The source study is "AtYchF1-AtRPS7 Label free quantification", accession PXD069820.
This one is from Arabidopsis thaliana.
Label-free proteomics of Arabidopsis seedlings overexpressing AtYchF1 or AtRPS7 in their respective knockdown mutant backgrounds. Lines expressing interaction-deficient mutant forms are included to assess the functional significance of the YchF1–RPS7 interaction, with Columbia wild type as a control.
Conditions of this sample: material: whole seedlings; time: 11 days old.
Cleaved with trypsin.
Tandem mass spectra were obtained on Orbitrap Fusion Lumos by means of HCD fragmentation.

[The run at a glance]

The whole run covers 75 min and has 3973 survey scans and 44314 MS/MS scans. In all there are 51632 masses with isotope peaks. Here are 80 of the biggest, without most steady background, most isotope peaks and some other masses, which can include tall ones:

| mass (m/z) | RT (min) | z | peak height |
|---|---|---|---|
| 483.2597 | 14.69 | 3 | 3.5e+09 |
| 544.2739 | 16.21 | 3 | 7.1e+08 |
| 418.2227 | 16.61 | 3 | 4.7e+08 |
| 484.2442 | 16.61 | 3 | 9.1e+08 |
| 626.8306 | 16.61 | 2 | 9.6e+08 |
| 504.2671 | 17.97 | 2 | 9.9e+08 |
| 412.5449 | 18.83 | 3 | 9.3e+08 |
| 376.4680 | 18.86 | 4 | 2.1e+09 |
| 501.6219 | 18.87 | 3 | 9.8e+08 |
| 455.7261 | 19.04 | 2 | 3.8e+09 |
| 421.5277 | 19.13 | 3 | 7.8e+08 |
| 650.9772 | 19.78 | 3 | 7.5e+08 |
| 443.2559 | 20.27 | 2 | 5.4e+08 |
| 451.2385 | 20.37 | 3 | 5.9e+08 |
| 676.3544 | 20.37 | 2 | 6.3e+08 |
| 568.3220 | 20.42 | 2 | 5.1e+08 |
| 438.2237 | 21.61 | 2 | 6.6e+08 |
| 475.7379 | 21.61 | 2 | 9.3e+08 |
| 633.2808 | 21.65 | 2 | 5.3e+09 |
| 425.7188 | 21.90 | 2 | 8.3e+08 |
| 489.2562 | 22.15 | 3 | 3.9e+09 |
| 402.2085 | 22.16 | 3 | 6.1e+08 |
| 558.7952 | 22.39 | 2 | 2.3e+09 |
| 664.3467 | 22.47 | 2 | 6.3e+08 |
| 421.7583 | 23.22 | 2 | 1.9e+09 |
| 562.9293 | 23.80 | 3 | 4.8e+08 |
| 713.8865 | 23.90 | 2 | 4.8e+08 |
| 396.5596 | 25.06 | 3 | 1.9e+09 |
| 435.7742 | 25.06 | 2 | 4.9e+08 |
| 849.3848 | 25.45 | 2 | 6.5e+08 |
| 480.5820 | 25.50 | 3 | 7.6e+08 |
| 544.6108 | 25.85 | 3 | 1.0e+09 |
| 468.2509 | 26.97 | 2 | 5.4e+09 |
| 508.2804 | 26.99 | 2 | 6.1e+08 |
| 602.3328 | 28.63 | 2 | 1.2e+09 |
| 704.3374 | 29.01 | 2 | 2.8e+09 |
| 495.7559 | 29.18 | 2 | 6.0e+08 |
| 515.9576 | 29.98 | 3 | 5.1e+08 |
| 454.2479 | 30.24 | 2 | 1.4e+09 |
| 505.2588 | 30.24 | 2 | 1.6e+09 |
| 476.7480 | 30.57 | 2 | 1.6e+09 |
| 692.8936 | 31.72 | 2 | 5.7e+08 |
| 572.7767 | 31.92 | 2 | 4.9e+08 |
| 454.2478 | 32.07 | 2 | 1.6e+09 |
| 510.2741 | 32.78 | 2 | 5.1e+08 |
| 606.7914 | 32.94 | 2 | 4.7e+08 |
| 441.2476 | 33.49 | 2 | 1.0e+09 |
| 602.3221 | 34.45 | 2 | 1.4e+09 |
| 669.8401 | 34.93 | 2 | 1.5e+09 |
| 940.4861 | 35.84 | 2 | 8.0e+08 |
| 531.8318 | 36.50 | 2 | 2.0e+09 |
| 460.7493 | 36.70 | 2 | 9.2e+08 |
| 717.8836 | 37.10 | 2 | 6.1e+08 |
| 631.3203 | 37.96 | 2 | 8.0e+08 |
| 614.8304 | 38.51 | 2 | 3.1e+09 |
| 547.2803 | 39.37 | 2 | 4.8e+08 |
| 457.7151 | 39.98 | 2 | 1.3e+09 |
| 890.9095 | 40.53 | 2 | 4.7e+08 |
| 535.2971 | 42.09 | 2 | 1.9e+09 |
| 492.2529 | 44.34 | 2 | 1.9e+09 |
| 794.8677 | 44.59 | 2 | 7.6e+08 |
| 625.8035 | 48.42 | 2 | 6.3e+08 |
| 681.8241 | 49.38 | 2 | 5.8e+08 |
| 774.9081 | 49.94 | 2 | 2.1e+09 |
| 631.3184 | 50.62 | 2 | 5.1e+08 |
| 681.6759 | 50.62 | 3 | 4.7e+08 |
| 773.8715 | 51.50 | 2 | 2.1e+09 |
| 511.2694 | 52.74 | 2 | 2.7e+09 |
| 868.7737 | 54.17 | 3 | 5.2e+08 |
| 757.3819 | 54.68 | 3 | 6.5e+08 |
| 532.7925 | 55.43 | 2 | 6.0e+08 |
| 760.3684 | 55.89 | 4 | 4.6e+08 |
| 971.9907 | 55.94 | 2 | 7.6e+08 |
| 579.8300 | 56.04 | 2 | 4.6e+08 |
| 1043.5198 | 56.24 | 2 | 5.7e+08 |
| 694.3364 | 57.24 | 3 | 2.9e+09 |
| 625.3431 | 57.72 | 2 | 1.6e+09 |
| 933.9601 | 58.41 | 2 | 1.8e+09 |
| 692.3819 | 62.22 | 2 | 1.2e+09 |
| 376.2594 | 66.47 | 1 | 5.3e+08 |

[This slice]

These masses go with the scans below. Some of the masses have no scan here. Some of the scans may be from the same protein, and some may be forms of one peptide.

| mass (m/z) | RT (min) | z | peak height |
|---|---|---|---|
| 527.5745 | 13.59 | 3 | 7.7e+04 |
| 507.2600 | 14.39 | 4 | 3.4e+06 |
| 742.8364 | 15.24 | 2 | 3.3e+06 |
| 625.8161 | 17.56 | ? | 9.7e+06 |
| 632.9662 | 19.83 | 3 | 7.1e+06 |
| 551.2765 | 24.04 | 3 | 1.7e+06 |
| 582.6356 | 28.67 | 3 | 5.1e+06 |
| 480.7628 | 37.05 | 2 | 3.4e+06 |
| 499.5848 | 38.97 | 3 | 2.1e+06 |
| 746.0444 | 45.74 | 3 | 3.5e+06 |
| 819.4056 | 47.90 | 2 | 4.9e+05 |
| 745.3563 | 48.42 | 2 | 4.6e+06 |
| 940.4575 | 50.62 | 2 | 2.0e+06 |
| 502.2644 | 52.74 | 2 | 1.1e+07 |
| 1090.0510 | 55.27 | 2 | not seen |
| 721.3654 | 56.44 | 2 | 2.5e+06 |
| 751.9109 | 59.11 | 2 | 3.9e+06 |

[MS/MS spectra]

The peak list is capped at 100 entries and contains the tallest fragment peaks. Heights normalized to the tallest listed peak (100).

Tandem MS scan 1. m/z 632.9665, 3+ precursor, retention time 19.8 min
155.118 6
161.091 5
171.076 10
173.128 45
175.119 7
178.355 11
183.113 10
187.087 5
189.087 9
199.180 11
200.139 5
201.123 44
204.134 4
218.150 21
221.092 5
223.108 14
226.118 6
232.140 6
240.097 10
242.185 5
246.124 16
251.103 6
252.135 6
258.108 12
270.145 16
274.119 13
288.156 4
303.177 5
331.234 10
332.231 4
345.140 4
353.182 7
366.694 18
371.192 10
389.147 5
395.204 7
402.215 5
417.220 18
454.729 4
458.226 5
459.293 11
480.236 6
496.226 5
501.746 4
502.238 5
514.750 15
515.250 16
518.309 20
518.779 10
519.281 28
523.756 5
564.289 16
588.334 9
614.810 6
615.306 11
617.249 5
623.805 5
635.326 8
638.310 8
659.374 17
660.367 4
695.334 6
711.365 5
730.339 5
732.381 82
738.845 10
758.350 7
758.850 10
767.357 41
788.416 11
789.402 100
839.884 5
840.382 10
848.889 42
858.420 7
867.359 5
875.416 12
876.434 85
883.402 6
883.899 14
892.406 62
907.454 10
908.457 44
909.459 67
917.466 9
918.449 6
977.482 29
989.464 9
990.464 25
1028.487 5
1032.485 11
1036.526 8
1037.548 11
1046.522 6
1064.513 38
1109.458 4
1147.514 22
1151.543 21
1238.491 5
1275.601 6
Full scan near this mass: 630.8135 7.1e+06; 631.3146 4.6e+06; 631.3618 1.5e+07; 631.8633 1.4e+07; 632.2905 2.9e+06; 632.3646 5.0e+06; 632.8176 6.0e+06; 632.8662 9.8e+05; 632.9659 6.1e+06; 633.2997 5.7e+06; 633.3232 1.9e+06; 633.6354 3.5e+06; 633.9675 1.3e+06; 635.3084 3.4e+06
Identified fragments: 218.150: y2 +AK, 331.234: y3 +L, 459.293: y4 +Q, 588.334: y5 +E, 659.374: y6 +A, 788.416: y7 +E, 917.466: y8 +E, 1032.485: y9 +D, 1147.514: y10 +D, 1275.601: y11 +K, 638.310: y11++, 695.334: y12++ +N, 738.845: y13++ +S, 767.357: y14++ +G, 848.889: y15++ +Y, 892.406: y16++ +S, 201.123: b2 +IS, 840.382: b15++, 200.139: y2-H2O, 730.339: y13-NH3++, 758.350: y14-H2O++, 758.850: y14-NH3++, 839.884: y15-H2O++, 883.402: y16-H2O++, 883.899: y16-NH3++, 183.113: b2-H2O, 366.694: b7-H2O++, 173.128: a2, 353.182: int EQL-H2O, 371.192: int EQL
Putative IDs: {"ISYGSNKDDEEAEQLAK": "very strong"}
From: NADH dehydrogenase [ubiquinone] iron-sulfur protein 8-B, mitochondrial (At1g16700, Q9FX83)

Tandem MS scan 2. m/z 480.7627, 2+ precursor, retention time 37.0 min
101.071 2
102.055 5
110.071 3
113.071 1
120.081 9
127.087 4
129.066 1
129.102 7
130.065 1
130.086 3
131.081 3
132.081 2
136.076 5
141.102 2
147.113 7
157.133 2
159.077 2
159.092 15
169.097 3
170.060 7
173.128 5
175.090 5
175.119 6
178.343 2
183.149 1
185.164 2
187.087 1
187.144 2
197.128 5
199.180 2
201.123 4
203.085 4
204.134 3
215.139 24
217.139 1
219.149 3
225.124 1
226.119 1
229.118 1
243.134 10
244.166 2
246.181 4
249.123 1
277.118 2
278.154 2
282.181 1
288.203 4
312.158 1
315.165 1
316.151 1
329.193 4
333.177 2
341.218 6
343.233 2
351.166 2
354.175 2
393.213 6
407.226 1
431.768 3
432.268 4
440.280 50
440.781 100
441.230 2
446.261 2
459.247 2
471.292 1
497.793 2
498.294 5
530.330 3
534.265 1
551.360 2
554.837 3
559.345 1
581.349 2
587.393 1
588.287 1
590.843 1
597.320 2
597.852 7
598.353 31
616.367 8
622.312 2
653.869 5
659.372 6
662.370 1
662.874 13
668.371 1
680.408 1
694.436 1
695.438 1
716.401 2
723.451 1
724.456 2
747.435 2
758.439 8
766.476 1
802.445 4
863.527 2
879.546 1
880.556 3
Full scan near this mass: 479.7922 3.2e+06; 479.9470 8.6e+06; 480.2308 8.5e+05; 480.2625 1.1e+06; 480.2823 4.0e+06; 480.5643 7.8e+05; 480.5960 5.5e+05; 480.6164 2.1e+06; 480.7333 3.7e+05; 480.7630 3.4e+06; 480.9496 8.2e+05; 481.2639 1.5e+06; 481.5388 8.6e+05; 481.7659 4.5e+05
Identified fragments: 175.119: y1 +R, 288.203: y2 +L, 530.330: y4 +EL, 659.372: y5 +E, 758.439: y6 +V, 203.085: b2 +AM, 175.090: a2, 102.055: imm. E
Putative IDs: {"AMVEELLR": "strong"}
From: Trifunctional UDP-glucose 4,6-dehydratase/UDP-4-keto-6-deoxy-D-glucose 3,5-epimerase/UDP-4-keto-L-rhamnose-reductase RHM2 (RHM2, Q9LPG6) (or a close relative)

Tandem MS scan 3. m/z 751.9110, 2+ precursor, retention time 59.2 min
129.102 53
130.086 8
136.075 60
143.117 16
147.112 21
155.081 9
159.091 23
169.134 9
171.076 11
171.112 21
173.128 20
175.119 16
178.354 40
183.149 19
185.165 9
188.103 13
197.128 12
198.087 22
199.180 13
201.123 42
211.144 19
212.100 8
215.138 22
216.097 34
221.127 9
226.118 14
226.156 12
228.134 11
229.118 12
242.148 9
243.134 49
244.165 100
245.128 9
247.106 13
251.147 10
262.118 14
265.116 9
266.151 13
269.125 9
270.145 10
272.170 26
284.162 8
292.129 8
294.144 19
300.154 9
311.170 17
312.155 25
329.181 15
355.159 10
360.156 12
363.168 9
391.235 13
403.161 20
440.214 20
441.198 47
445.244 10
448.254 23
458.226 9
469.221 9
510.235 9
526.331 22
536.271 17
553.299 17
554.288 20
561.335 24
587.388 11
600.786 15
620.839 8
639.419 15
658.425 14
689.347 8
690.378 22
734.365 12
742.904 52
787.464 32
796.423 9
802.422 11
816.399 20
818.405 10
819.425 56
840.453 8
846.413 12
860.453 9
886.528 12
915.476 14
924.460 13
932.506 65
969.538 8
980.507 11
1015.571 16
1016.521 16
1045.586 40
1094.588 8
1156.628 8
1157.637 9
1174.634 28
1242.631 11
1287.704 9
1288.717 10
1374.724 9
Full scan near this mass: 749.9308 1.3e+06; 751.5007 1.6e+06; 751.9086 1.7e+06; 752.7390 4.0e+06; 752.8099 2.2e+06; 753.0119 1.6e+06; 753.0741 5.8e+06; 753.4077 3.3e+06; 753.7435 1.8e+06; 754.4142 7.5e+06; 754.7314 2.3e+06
Identified fragments: 147.112: y1 +K, 244.165: y2 +P, 391.235: y3 +F, 448.254: y4 +G, 561.335: y5 +L, 690.378: y6 +E, 819.425: y7 +E, 932.506: y8 +L, 1045.586: y9 +L, 1174.634: y10 +E, 1287.704: y11 +L, 216.097: b2 +QS, 329.181: b3 +L, 458.226: b4 +E, 129.102: y1-H2O, 130.086: y1-NH3, 226.156: y2-H2O, 915.476: y8-NH3, 1156.628: y10-H2O, 198.087: b2-H2O, 311.170: b3-H2O, 312.155: b3-NH3, 440.214: b4-H2O, 441.198: b4-NH3, 553.299: b5-H2O, 554.288: b5-NH3, 924.460: b8-H2O, 1242.631: b11-NH3, 188.103: a2, 742.904: precursor-H2O++, 173.128: int SL-CO, 201.123: int SL, 215.138: int LE-CO, 243.134: int LE, 245.128: int FP, 300.154: int ELG, 1157.637: y10-H2O 13C, 1288.717: y11 13C
Putative IDs: {"QSLELLEELGFPK": "very strong"}
From: T19F6.7 protein (T19F6.7, O22978)
Looks chimeric with: VAPAYHLYTPQEVEAVISRL (3+, m/z 752.74): 171.112: b2, 587.388: y5, 658.425: y6, 787.464: y7, 886.528: y8, 1015.571: y9, 1016.521: b9

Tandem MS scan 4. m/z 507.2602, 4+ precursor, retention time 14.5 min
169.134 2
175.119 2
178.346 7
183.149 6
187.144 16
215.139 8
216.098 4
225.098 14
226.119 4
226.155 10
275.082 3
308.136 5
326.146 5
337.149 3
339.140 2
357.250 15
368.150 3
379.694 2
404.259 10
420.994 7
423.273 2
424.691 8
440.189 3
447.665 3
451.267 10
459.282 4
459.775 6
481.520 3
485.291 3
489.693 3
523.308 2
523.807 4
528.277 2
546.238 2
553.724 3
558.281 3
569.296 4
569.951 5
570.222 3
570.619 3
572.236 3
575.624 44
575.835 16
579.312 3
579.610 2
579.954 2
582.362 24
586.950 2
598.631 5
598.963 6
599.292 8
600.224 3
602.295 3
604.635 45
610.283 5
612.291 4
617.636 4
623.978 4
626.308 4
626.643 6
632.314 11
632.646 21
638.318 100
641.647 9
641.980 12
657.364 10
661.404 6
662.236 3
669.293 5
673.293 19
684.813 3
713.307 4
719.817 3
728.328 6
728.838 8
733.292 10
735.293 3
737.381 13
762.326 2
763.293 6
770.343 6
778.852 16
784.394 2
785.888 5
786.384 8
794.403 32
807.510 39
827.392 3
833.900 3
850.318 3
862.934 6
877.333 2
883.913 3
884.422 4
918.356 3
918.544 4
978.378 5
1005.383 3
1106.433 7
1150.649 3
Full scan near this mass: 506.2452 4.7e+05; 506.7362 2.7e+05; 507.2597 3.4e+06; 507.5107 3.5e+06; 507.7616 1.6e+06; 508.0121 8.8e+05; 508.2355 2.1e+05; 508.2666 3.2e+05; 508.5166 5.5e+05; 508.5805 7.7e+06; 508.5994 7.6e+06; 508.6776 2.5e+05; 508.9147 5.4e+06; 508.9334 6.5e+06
Identified fragments: 357.250: y3 +PIK, 582.362: y5 +PQ, 807.510: y7 +PK, 404.259: y7++, 575.835: y10++ +SQQ, 657.364: y11++ +Y, 737.381: y12++ +C[+57.0215], 794.403: y13++ +N, 862.934: y14++ +H, 575.624: y14+++, 604.635: y15+++ +S, 638.318: y16+++ +T, 215.139: b2 +LT, 713.307: b6, 546.238: b9++ +YSQ, 883.913: b15++, 918.544: y8-NH3, 459.775: y8-NH3++, 523.807: y9-NH3++, 785.888: y13-NH3++, 187.144: a2, 216.098: int SQ, 225.098: int SH, 226.119: int QP, 226.155: int PK, 275.082: int NC[+57.0215], 308.136: int TSH-H2O, 326.146: int TSH, 339.140: int SHN, 440.189: int TSHN, 451.267: int QPKP, 661.404: int PKPQPI, 786.384: y13-NH3++ 13C, 884.422: b15++ 13C
Putative IDs: {"LTSHNC[+57.0215]YSQQPKPQPIK": "very strong"}
From: Ubiquitin C-terminal hydrolase 13 (UBP13, Q84WU2) (or a close relative)

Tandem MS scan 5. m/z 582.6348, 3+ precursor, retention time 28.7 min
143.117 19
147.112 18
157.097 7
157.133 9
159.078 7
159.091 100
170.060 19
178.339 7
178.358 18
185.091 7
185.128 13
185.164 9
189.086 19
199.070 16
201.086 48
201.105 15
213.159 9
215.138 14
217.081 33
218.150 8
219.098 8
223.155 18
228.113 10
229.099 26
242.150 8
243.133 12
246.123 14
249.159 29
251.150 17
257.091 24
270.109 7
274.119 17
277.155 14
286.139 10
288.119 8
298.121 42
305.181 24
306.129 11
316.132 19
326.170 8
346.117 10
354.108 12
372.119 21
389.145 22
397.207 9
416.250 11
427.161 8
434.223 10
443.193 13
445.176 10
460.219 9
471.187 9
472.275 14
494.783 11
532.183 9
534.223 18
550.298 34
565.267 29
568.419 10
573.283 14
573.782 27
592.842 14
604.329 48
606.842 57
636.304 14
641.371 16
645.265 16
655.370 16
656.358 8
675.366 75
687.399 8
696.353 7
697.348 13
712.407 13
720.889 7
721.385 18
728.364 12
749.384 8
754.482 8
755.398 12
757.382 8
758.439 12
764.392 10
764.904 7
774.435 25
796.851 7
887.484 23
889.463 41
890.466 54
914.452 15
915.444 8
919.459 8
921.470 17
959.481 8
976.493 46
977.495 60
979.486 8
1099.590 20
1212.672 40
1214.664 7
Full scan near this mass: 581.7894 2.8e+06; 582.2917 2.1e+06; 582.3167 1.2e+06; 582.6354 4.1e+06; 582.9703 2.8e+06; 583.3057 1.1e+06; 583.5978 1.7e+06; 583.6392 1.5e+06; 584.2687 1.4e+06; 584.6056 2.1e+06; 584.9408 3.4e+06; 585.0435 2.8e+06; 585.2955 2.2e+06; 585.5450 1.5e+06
Identified fragments: 219.098: y2 +EA, 306.129: y3 +S, 534.223: y5 +PM, 568.419: b5, 754.482: b7 +AD, 1099.590: b10 +C[+57.0215]GQ, 550.298: b10++, 1212.672: b11 +L, 606.842: b11++, 655.370: b12++ +P, 720.889: b13++ +M, 201.086: y2-H2O, 288.119: y3-H2O, 755.398: b14-H2O++
Putative IDs: {"KKVVIADC[+57.0215]GQLPMSEA": "strong"}
From: Photosynthetic NDH subunit of lumenal location 5, chloroplastic (PNSL5, Q9ASS6)
Looks chimeric with: WSDVAGLESAK (2+, m/z 581.79): 147.112: y1, 218.150: y2, 274.119: b2, 305.181: y3, 389.145: b3, 434.223: y4, 604.329: y6, 675.366: y7, 774.435: y8, 889.463: y9, 976.493: y10

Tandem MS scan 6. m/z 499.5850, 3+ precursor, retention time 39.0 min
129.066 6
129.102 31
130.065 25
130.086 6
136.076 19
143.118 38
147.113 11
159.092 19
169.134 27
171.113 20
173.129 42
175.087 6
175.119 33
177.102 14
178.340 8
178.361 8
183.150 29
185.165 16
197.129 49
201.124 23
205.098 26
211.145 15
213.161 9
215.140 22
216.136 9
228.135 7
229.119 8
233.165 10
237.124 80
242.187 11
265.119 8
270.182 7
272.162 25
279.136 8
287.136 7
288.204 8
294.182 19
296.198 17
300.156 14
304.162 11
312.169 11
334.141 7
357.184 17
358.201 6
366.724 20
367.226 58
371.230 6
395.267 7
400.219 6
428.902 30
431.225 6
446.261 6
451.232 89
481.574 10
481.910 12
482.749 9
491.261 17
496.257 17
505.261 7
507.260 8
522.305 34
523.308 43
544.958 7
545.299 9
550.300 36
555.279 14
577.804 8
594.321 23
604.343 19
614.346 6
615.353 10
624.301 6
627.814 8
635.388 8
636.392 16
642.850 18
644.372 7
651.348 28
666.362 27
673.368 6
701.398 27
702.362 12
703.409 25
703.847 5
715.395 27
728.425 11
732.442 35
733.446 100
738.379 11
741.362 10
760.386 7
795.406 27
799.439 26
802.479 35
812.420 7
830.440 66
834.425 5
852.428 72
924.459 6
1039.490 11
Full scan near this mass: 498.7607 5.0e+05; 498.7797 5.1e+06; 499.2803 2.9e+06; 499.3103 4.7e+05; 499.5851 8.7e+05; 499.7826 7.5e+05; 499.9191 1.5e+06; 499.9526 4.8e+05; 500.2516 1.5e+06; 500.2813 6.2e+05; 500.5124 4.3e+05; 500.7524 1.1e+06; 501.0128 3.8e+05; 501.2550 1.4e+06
Identified fragments: 175.119: y1 +R, 304.162: y2 +E, 451.232: y3 +F, 550.300: y4 +V, 651.348: y5 +T, 738.379: y6 +S, 924.459: y7 +W, 1039.490: y8 +D, 627.814: y10++ +SK, 287.136: y2-NH3, 555.279: b5-H2O, 741.362: b6-H2O, 215.140: a2, 159.092: imm. W
Putative IDs: {"EISKDWSTVFER": "very strong"}
From: NADH dehydrogenase [ubiquinone] iron-sulfur protein 8-B, mitochondrial (At1g16700, Q9FX83)

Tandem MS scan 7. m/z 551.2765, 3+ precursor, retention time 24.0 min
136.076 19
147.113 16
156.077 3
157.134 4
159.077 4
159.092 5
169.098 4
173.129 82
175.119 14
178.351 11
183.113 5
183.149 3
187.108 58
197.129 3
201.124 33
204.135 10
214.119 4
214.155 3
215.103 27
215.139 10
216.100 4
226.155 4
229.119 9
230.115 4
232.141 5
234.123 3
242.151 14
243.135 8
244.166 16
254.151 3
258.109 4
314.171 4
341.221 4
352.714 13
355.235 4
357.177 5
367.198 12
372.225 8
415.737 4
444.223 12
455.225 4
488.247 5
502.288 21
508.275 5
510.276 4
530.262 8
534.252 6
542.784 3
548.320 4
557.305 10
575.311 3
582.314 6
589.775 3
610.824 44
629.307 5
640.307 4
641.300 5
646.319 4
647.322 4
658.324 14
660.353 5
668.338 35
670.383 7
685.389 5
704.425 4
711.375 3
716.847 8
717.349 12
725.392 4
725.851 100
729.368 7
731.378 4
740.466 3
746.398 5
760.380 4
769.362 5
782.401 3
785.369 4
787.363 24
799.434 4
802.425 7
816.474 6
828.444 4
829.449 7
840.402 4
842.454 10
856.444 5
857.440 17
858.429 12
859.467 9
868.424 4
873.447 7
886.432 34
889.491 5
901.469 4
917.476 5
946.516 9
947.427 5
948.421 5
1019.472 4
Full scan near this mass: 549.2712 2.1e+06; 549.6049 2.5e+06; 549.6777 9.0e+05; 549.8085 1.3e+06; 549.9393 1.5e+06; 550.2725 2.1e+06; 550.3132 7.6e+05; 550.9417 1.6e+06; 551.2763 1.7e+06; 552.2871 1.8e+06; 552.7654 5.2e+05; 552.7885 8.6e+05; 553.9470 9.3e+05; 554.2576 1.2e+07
Identified fragments: nothing assigned
Putative IDs: no confident match

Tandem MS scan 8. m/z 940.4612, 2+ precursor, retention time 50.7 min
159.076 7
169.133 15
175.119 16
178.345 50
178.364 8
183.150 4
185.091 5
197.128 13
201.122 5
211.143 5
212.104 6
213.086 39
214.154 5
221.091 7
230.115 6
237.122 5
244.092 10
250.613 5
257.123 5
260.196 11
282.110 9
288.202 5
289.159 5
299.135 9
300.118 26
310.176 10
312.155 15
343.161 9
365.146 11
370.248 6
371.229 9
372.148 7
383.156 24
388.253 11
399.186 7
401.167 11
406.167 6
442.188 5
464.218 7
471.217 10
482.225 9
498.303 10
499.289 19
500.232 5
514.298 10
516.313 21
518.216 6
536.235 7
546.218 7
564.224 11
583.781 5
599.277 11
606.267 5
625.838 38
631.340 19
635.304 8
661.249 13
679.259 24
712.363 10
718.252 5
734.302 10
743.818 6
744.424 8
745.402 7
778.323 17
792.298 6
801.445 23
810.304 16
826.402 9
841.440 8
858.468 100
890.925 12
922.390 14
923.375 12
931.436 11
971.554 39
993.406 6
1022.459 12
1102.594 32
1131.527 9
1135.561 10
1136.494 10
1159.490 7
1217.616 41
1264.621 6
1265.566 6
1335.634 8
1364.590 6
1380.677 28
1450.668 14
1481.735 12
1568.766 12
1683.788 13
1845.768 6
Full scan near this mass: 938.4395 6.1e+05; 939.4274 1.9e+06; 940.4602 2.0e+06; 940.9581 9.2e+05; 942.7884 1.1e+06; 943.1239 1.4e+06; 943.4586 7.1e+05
Identified fragments: 260.196: y2 +IK, 388.253: y3 +Q, 516.313: y4 +Q, 631.340: y5 +D, 744.424: y6 +L, 801.445: y7 +G, 858.468: y8 +G, 971.554: y9 +I, 1102.594: y10 +M, 1217.616: y11 +D, 1380.677: y12 +Y, 1481.735: y13 +T, 1568.766: y14 +S, 1683.788: y15 +D, 890.925: y16++ +P, 197.128: b2 +VP, 312.155: b3 +D, 399.186: b4 +S, 500.232: b5 +T, 778.323: b7 +YD, 1022.459: b9 +MI, 1136.494: b11 +GG, 1364.590: b13 +LD, 371.229: y3-NH3, 498.303: y4-H2O, 499.289: y4-NH3, 841.440: y8-NH3, 482.225: b5-H2O, 169.133: a2, 185.091: int PD-CO, 213.086: int PD, 244.092: int DQ, 257.123: int QQ, 282.110: int PDS-H2O, 300.118: int PDS, 343.161: int GGLD, 372.148: int DQQ, 401.167: int PDST, 679.259: int PDSTYD
Putative IDs: {"VPDSTYDMIGGLDQQIK": "very strong"}
From: 26S proteasome regulatory subunit 8 homolog A (RPT6A, Q9C5U3) (or a close relative)

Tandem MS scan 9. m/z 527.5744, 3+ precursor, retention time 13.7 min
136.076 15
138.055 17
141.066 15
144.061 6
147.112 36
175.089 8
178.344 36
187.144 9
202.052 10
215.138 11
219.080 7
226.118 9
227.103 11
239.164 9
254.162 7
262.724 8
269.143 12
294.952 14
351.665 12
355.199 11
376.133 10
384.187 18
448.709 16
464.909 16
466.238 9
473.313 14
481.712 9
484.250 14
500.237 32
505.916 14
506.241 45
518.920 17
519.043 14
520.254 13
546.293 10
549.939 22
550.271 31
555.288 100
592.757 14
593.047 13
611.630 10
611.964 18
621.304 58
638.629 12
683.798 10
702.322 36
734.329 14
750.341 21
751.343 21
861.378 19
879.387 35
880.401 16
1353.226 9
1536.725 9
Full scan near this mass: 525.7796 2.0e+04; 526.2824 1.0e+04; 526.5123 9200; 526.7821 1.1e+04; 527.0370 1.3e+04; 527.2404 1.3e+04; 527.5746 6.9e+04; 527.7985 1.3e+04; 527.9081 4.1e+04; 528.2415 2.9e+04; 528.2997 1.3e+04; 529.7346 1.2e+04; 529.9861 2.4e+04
Identified fragments: 147.112: y1 +K, 520.254: y4 +C[+57.0215]NV, 621.304: y5 +T, 750.341: y6 +E, 879.387: y7 +E, 254.162: b2 +RP, 484.250: b4 +ET, 555.288: b5 +A, 702.322: b6 +M[+15.9949], 351.665: b6++, 861.378: y7-H2O, 466.238: b4-H2O, 269.143: b5-H2O++, 506.241: precursor-CH4SO+++
Putative IDs: {"RPETAM[+15.9949]EETC[+57.0215]NVK": "very strong"}
From: 26S proteasome regulatory subunit 8 homolog A (RPT6A, Q9C5U3)

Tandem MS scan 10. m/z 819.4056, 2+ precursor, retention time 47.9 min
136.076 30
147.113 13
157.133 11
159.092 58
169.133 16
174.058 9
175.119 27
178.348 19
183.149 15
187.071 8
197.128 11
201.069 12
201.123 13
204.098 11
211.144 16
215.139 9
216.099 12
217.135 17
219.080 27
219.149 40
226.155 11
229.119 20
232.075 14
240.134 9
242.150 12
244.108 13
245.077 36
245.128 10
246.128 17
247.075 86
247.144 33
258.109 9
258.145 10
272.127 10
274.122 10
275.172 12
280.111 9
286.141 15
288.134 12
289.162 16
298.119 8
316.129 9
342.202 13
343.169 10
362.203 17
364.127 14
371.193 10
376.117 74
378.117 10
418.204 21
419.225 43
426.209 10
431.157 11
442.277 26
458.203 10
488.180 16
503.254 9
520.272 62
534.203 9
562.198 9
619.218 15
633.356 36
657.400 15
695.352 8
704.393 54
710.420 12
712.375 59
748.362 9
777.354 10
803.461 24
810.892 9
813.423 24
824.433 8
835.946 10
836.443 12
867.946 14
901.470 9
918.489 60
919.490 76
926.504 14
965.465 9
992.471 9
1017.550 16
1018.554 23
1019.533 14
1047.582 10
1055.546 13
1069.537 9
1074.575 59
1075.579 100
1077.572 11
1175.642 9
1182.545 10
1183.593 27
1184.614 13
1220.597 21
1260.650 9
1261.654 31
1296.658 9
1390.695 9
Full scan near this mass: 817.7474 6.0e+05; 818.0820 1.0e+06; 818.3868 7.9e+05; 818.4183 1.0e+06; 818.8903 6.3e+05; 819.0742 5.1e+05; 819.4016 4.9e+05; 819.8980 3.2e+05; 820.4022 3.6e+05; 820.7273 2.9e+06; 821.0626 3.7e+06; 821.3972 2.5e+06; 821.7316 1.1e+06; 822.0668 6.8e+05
Identified fragments: 175.119: y1 +R, 289.162: y2 +N, 418.204: y3 +E, 777.354: y6 +LMD, 1182.545: y9 +YEI, 343.169: b3 +ARD, 748.362: b6 +LYE, 1220.597: b10, 810.892: precursor-NH3++, 136.076: imm. Y
Putative IDs: {"ARDLYEILMDENR": "strong"}
From: Aha1 domain-containing protein (MEC18.18, Q9LHL7)
Looks chimeric with: MDEWGVDVALTGSQK (2+, m/z 818.39): 147.113: y1, 247.075: b2, 275.172: y2, 362.203: y3, 376.117: b3, 419.225: y4, 520.272: y5, 562.198: b4, 619.218: b5, 633.356: y6, 704.393: y7, 803.461: y8, 918.489: y9, 1017.550: y10, 1074.575: y11, 1260.650: y12

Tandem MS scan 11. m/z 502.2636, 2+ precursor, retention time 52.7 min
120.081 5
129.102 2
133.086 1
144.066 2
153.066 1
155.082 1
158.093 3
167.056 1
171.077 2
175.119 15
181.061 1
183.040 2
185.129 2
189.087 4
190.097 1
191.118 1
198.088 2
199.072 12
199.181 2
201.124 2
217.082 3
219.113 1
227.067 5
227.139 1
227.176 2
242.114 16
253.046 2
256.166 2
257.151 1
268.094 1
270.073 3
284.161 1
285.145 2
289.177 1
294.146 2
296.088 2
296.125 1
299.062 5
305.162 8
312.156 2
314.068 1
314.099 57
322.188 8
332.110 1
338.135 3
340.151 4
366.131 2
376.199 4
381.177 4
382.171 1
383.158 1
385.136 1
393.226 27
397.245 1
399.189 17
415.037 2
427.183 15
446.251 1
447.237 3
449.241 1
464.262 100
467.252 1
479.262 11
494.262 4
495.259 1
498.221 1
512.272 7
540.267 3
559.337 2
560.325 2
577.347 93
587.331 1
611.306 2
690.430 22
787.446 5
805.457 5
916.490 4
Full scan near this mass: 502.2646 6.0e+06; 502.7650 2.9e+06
Identified fragments: 175.119: y1 +R, 559.337: y4 +RLD, 787.446: y6 +VE, 916.490: y7 +E, 217.082: b2 +SE, 158.093: y1-NH3, 199.072: b2-H2O, 427.183: b4-H2O, 189.087: a2
Putative IDs: {"SEVERLDR": "very weak"}
From: Sorting nexin 2A (SNX2A, Q8L5Z7) (or a close relative), if the peptide is right

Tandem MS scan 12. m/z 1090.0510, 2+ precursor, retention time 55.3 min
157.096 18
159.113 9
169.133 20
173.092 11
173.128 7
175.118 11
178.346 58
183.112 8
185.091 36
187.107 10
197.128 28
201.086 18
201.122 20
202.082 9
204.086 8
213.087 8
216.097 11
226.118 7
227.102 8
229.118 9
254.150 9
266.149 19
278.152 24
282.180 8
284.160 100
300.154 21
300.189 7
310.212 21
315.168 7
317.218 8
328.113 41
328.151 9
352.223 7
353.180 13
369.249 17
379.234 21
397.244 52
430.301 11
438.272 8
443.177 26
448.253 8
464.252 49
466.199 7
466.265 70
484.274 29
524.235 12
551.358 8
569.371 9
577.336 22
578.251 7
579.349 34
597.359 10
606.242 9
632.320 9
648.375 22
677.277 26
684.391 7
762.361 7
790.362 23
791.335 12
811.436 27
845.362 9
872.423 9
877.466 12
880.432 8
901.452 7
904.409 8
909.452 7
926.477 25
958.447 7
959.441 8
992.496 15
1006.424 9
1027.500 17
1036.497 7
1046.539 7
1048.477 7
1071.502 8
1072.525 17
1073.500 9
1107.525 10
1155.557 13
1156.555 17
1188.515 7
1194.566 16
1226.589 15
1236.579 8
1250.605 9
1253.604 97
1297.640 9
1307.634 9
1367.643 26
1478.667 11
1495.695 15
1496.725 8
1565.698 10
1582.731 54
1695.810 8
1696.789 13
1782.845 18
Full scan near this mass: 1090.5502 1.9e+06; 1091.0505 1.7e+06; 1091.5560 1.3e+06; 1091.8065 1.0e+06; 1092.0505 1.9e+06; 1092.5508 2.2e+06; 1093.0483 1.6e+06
Identified fragments: 278.152: y2 +MK, 464.252: y4 +SV, 577.336: y5 +I, 648.375: y6 +A, 811.436: y7 +Y, 1027.500: y9 +TD, 1156.555: y10 +E, 1253.604: y11 +P, 1367.643: y12 +N, 1495.695: y13 +Q, 1582.731: y14 +S, 1695.810: y15 +I, 1782.845: y16 +S, 1046.539: y19++ +PVL, 185.091: b2 +SP, 284.160: b3 +V, 397.244: b4 +L, 484.274: b5 +S, 597.359: b6 +I, 684.391: b7 +S, 1236.579: y11-NH3, 1478.667: y13-NH3, 1565.698: y14-NH3, 266.149: b3-H2O, 379.234: b4-H2O, 466.265: b5-H2O, 579.349: b6-H2O, 157.096: a2, 369.249: a4, 159.113: int SV-CO, 169.133: int PV-CO, 173.128: int LS-CO, 183.112: int LS-H2O, 187.107: int SV, 197.128: int PV, 201.122: int LS, 216.097: int SQ, 227.102: int PE, 282.180: int VLS-H2O, 300.189: int VLS, 310.212: int PVL, 328.151: int PET, 443.177: int PETD, 606.242: int PETDY, 677.277: int PETDYA
Putative IDs: {"SPVLSISQNPETDYAISVMK": "very strong"}
From: hypothetical protein (At2g36835, A0A178VTC0)

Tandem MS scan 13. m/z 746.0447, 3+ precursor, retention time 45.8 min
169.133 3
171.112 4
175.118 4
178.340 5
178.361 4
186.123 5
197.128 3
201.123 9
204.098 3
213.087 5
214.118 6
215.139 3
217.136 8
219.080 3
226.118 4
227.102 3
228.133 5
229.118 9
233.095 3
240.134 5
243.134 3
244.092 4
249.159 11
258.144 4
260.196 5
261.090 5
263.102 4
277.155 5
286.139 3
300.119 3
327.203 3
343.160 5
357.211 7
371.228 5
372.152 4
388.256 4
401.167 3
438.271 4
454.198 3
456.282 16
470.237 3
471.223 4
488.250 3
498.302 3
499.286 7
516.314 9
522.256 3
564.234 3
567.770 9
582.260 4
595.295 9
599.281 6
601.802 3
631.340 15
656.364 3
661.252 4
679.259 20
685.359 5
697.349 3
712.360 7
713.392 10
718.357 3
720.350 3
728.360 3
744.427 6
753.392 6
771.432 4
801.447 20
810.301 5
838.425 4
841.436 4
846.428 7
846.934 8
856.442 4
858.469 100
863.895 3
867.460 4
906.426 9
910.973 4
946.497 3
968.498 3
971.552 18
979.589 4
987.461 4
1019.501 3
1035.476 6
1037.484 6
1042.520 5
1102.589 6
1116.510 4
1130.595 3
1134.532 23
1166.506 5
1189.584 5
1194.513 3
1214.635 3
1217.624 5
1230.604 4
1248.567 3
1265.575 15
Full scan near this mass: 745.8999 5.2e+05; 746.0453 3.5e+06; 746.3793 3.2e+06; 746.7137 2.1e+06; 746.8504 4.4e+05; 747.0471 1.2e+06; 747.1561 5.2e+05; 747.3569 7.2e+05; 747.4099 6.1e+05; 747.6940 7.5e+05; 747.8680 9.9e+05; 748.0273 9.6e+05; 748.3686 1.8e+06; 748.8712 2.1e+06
Against scan 8, the neutral mass is about 356.20 Da heavier. Shared peaks include that scan's y4, y5, y6, y7, y8, y9, y10 and y11. Shifted by that mass: scan 8's b5 to 856.442 (b8 here), b7 to 1134.532 (b10 here).
Identified fragments: 260.196: y2 +IK, 388.256: y3 +Q, 516.314: y4 +Q, 631.340: y5 +D, 744.427: y6 +L, 801.447: y7 +G, 858.469: y8 +G, 971.552: y9 +I, 1102.589: y10 +M, 1217.624: y11 +D, 229.118: b2 +VE, 357.211: b3 +K, 456.282: b4 +V, 856.442: b8, 1019.501: b9 +Y, 1134.532: b10 +D, 567.770: b10++, 1265.575: b11 +M, 371.228: y3-NH3, 498.302: y4-H2O, 499.286: y4-NH3, 841.436: y8-NH3, 438.271: b4-H2O, 838.425: b8-H2O, 201.123: a2, 169.133: int VP-CO, 171.112: int IG, 197.128: int VP, 213.087: int PD, 228.133: int IGG, 240.134: int EK-H2O, 244.092: int DQ, 258.144: int EK, 286.139: int GLD, 300.119: int PDS, 343.160: int GGLD, 372.152: int DQQ, 401.167: int PDST, 564.234: int PDSTY, 679.259: int PDSTYD
Putative IDs: {"VEKVPDSTYDMIGGLDQQIK": "very strong"}
From: 26S proteasome regulatory subunit 8 homolog A (RPT6A, Q9C5U3) (or a close relative)

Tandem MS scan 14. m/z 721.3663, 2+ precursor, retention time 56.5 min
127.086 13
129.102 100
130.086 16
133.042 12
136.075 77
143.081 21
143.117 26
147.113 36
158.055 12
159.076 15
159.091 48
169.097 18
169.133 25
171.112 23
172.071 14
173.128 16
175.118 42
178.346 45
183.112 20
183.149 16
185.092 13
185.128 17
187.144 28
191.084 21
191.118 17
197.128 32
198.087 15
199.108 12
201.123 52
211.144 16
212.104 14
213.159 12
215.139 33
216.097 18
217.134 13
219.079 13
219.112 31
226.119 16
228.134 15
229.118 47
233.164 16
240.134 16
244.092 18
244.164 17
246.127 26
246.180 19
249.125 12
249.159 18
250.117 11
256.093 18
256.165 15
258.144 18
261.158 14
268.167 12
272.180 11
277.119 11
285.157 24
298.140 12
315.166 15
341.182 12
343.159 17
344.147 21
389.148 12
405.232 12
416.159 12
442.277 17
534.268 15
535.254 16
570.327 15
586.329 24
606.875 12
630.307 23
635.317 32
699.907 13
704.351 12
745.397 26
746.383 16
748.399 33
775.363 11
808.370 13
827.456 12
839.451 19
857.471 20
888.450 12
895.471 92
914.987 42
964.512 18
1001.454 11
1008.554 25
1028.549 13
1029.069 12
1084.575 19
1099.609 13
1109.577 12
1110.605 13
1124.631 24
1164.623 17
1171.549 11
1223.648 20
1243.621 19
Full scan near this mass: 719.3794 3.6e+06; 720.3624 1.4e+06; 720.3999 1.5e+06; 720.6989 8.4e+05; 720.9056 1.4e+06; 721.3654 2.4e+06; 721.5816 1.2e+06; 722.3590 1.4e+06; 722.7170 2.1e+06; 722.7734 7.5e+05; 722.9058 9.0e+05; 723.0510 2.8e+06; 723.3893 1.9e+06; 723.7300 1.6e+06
Identified fragments: 175.118: y1 +R, 405.232: y3 +MV, 534.268: y4 +E, 635.317: y5 +T, 748.399: y6 +L, 895.471: y7 +F, 1008.554: y8 +L, 1223.648: y10 +NT, 219.079: b2 +SM, 416.159: b4-H2O, 191.084: a2
Putative IDs: {"SMNTLFLTEMVR": "strong"}
From: NADH dehydrogenase [ubiquinone] iron-sulfur protein 8-B, mitochondrial (At1g16700, Q9FX83)

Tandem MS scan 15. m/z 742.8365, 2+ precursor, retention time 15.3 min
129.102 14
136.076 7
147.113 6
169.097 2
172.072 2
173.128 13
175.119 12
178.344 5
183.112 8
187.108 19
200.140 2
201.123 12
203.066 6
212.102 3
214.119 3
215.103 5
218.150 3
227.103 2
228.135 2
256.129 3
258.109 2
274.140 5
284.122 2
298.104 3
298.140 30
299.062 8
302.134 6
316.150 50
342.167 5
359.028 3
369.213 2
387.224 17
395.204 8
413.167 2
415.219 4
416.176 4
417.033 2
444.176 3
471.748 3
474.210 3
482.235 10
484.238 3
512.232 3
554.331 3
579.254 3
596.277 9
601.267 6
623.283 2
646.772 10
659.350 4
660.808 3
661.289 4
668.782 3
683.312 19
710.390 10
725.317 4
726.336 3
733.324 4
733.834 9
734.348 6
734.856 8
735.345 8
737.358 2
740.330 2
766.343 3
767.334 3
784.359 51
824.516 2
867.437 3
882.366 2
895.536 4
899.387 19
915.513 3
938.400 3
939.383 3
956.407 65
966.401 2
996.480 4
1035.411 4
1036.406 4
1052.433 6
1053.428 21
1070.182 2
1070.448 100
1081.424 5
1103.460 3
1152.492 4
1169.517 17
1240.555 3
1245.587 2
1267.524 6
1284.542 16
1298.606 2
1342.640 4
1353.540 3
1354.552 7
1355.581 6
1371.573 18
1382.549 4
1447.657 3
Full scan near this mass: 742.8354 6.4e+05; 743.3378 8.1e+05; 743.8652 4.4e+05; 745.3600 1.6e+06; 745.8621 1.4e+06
Identified fragments: 175.119: y1 +R, 395.204: y3 +GY, 482.235: y4 +S, 596.277: y5 +N, 683.312: y6 +S, 784.359: y7 +T, 899.387: y8 +D, 956.407: y9 +G, 1070.448: y10 +N, 1169.517: y11 +V, 1284.542: y12 +D, 1371.573: y13 +S, 201.123: b2 +IS, 316.150: b3 +D, 415.219: b4 +V, 579.254: y5-NH3, 766.343: y7-H2O, 767.334: y7-NH3, 882.366: y8-NH3, 938.400: y9-H2O, 939.383: y9-NH3, 1052.433: y10-H2O, 1053.428: y10-NH3, 1152.492: y11-NH3, 1267.524: y12-NH3, 1354.552: y13-NH3, 183.112: b2-H2O, 298.140: b3-H2O, 512.232: b5-NH3, 173.128: a2, 387.224: a4, 733.834: precursor-H2O++, 172.072: int NG, 187.108: int DV-CO, 203.066: int SD, 214.119: int VN, 215.103: int DV, 284.122: int SDV-H2O, 302.134: int SDV, 416.176: int SDVN, 136.076: imm. Y
Putative IDs: {"ISDVNGDTSNSGYR": "very strong"}
From: Sorting nexin 2A (SNX2A, Q8L5Z7)

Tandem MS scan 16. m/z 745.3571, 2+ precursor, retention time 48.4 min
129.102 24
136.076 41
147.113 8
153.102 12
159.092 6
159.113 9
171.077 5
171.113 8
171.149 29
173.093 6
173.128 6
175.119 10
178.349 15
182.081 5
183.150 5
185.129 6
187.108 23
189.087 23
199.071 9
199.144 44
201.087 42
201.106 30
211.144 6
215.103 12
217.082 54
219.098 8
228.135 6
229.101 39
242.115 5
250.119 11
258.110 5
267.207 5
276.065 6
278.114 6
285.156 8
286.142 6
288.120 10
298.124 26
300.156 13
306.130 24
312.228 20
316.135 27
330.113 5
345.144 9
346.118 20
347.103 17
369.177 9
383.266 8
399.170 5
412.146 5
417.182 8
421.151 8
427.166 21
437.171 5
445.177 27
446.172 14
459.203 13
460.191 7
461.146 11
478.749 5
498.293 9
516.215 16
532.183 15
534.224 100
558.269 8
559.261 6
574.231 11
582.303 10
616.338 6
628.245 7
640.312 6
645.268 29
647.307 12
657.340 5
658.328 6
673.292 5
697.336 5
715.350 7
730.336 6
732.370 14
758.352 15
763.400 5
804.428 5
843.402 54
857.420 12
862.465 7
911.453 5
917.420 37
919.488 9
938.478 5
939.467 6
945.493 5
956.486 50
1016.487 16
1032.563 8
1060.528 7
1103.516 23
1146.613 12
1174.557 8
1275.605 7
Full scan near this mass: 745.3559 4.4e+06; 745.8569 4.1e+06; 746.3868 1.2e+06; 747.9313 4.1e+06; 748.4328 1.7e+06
Against scan 5, this peptide measures about 256.18 Da lighter. Recurring here: scan 5's y2, y3 and y5. Shifted by that mass: scan 5's b5 to 312.228 (b3 here), b7 to 498.293 (b5 here), b10 to 843.402 (b8 here), b11 to 956.486 (b9 here).
Identified fragments: 219.098: y2 +EA, 306.130: y3 +S, 437.171: y4 +M, 534.224: y5 +P, 647.307: y6 +L, 199.144: b2 +VV, 312.228: b3 +I, 383.266: b4 +A, 498.293: b5 +D, 658.328: b6 +C[+57.0215], 715.350: b7 +G, 843.402: b8 +Q, 956.486: b9 +L, 201.087: y2-H2O, 288.120: y3-H2O, 516.215: y5-H2O, 640.312: b6-H2O, 697.336: b7-H2O, 938.478: b9-H2O, 939.467: b9-NH3, 171.149: a2, 298.124: int PMS-H2O, 300.156: int IAD, 316.135: int PMS, 346.118: int C[+57.0215]GQ, 347.103: int ADC[+57.0215], 445.177: int PMSE, 459.203: int C[+57.0215]GQL, 461.146: int DC[+57.0215]GQ
Putative IDs: {"VVIADC[+57.0215]GQLPMSEA": "very strong"}
From: Photosynthetic NDH subunit of lumenal location 5, chloroplastic (PNSL5, Q9ASS6)

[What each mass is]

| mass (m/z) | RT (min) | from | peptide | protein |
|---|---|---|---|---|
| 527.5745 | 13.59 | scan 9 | RPETAM[+15.9949]EETC[+57.0215]NVK | RPT6A |
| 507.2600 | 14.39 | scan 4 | LTSHNC[+57.0215]YSQQPKPQPIK | UBP13 (or a close relative) |
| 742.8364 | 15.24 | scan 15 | ISDVNGDTSNSGYR | SNX2A |
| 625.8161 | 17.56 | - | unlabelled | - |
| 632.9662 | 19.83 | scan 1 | ISYGSNKDDEEAEQLAK | At1g16700 |
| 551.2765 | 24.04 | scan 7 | unlabelled | - |
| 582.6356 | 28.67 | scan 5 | KKVVIADC[+57.0215]GQLPMSEA | PNSL5 |
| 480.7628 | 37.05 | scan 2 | AMVEELLR | RHM2 (or a close relative) |
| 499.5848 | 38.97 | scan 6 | EISKDWSTVFER | At1g16700 |
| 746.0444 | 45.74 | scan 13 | VEKVPDSTYDMIGGLDQQIK | RPT6A (or a close relative) |
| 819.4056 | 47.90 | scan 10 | ARDLYEILMDENR | MEC18.18 |
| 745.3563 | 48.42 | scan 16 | VVIADC[+57.0215]GQLPMSEA | PNSL5 |
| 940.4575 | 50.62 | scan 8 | VPDSTYDMIGGLDQQIK | RPT6A (or a close relative) |
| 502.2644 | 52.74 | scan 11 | SEVERLDR (only a guess) | SNX2A (or a close relative), if the peptide is right |
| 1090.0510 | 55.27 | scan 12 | SPVLSISQNPETDYAISVMK | hypothetical protein (A0A178VTC0) |
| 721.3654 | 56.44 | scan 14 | SMNTLFLTEMVR | At1g16700 |
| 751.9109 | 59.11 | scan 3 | QSLELLEELGFPK | T19F6.7 |

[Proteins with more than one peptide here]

- Scans 1, 6 and 14: 3 peptides of NADH dehydrogenase [ubiquinone] iron-sulfur protein 8-B, mitochondrial (At1g16700, Q9FX83). These scans cover residues 38-78 of its 222 residues.
- Scans 5 and 16: 2 peptides of Photosynthetic NDH subunit of lumenal location 5, chloroplastic (PNSL5, Q9ASS6). These scans cover residues 244-259 of its 259 residues.
- Scans 8, 9 and 13: 3 peptides of 26S proteasome regulatory subunit 8 homolog A (RPT6A, Q9C5U3). These scans cover residues 10-22 and 152-171 of its 419 residues. 2 of the peptides could also come from a close relative.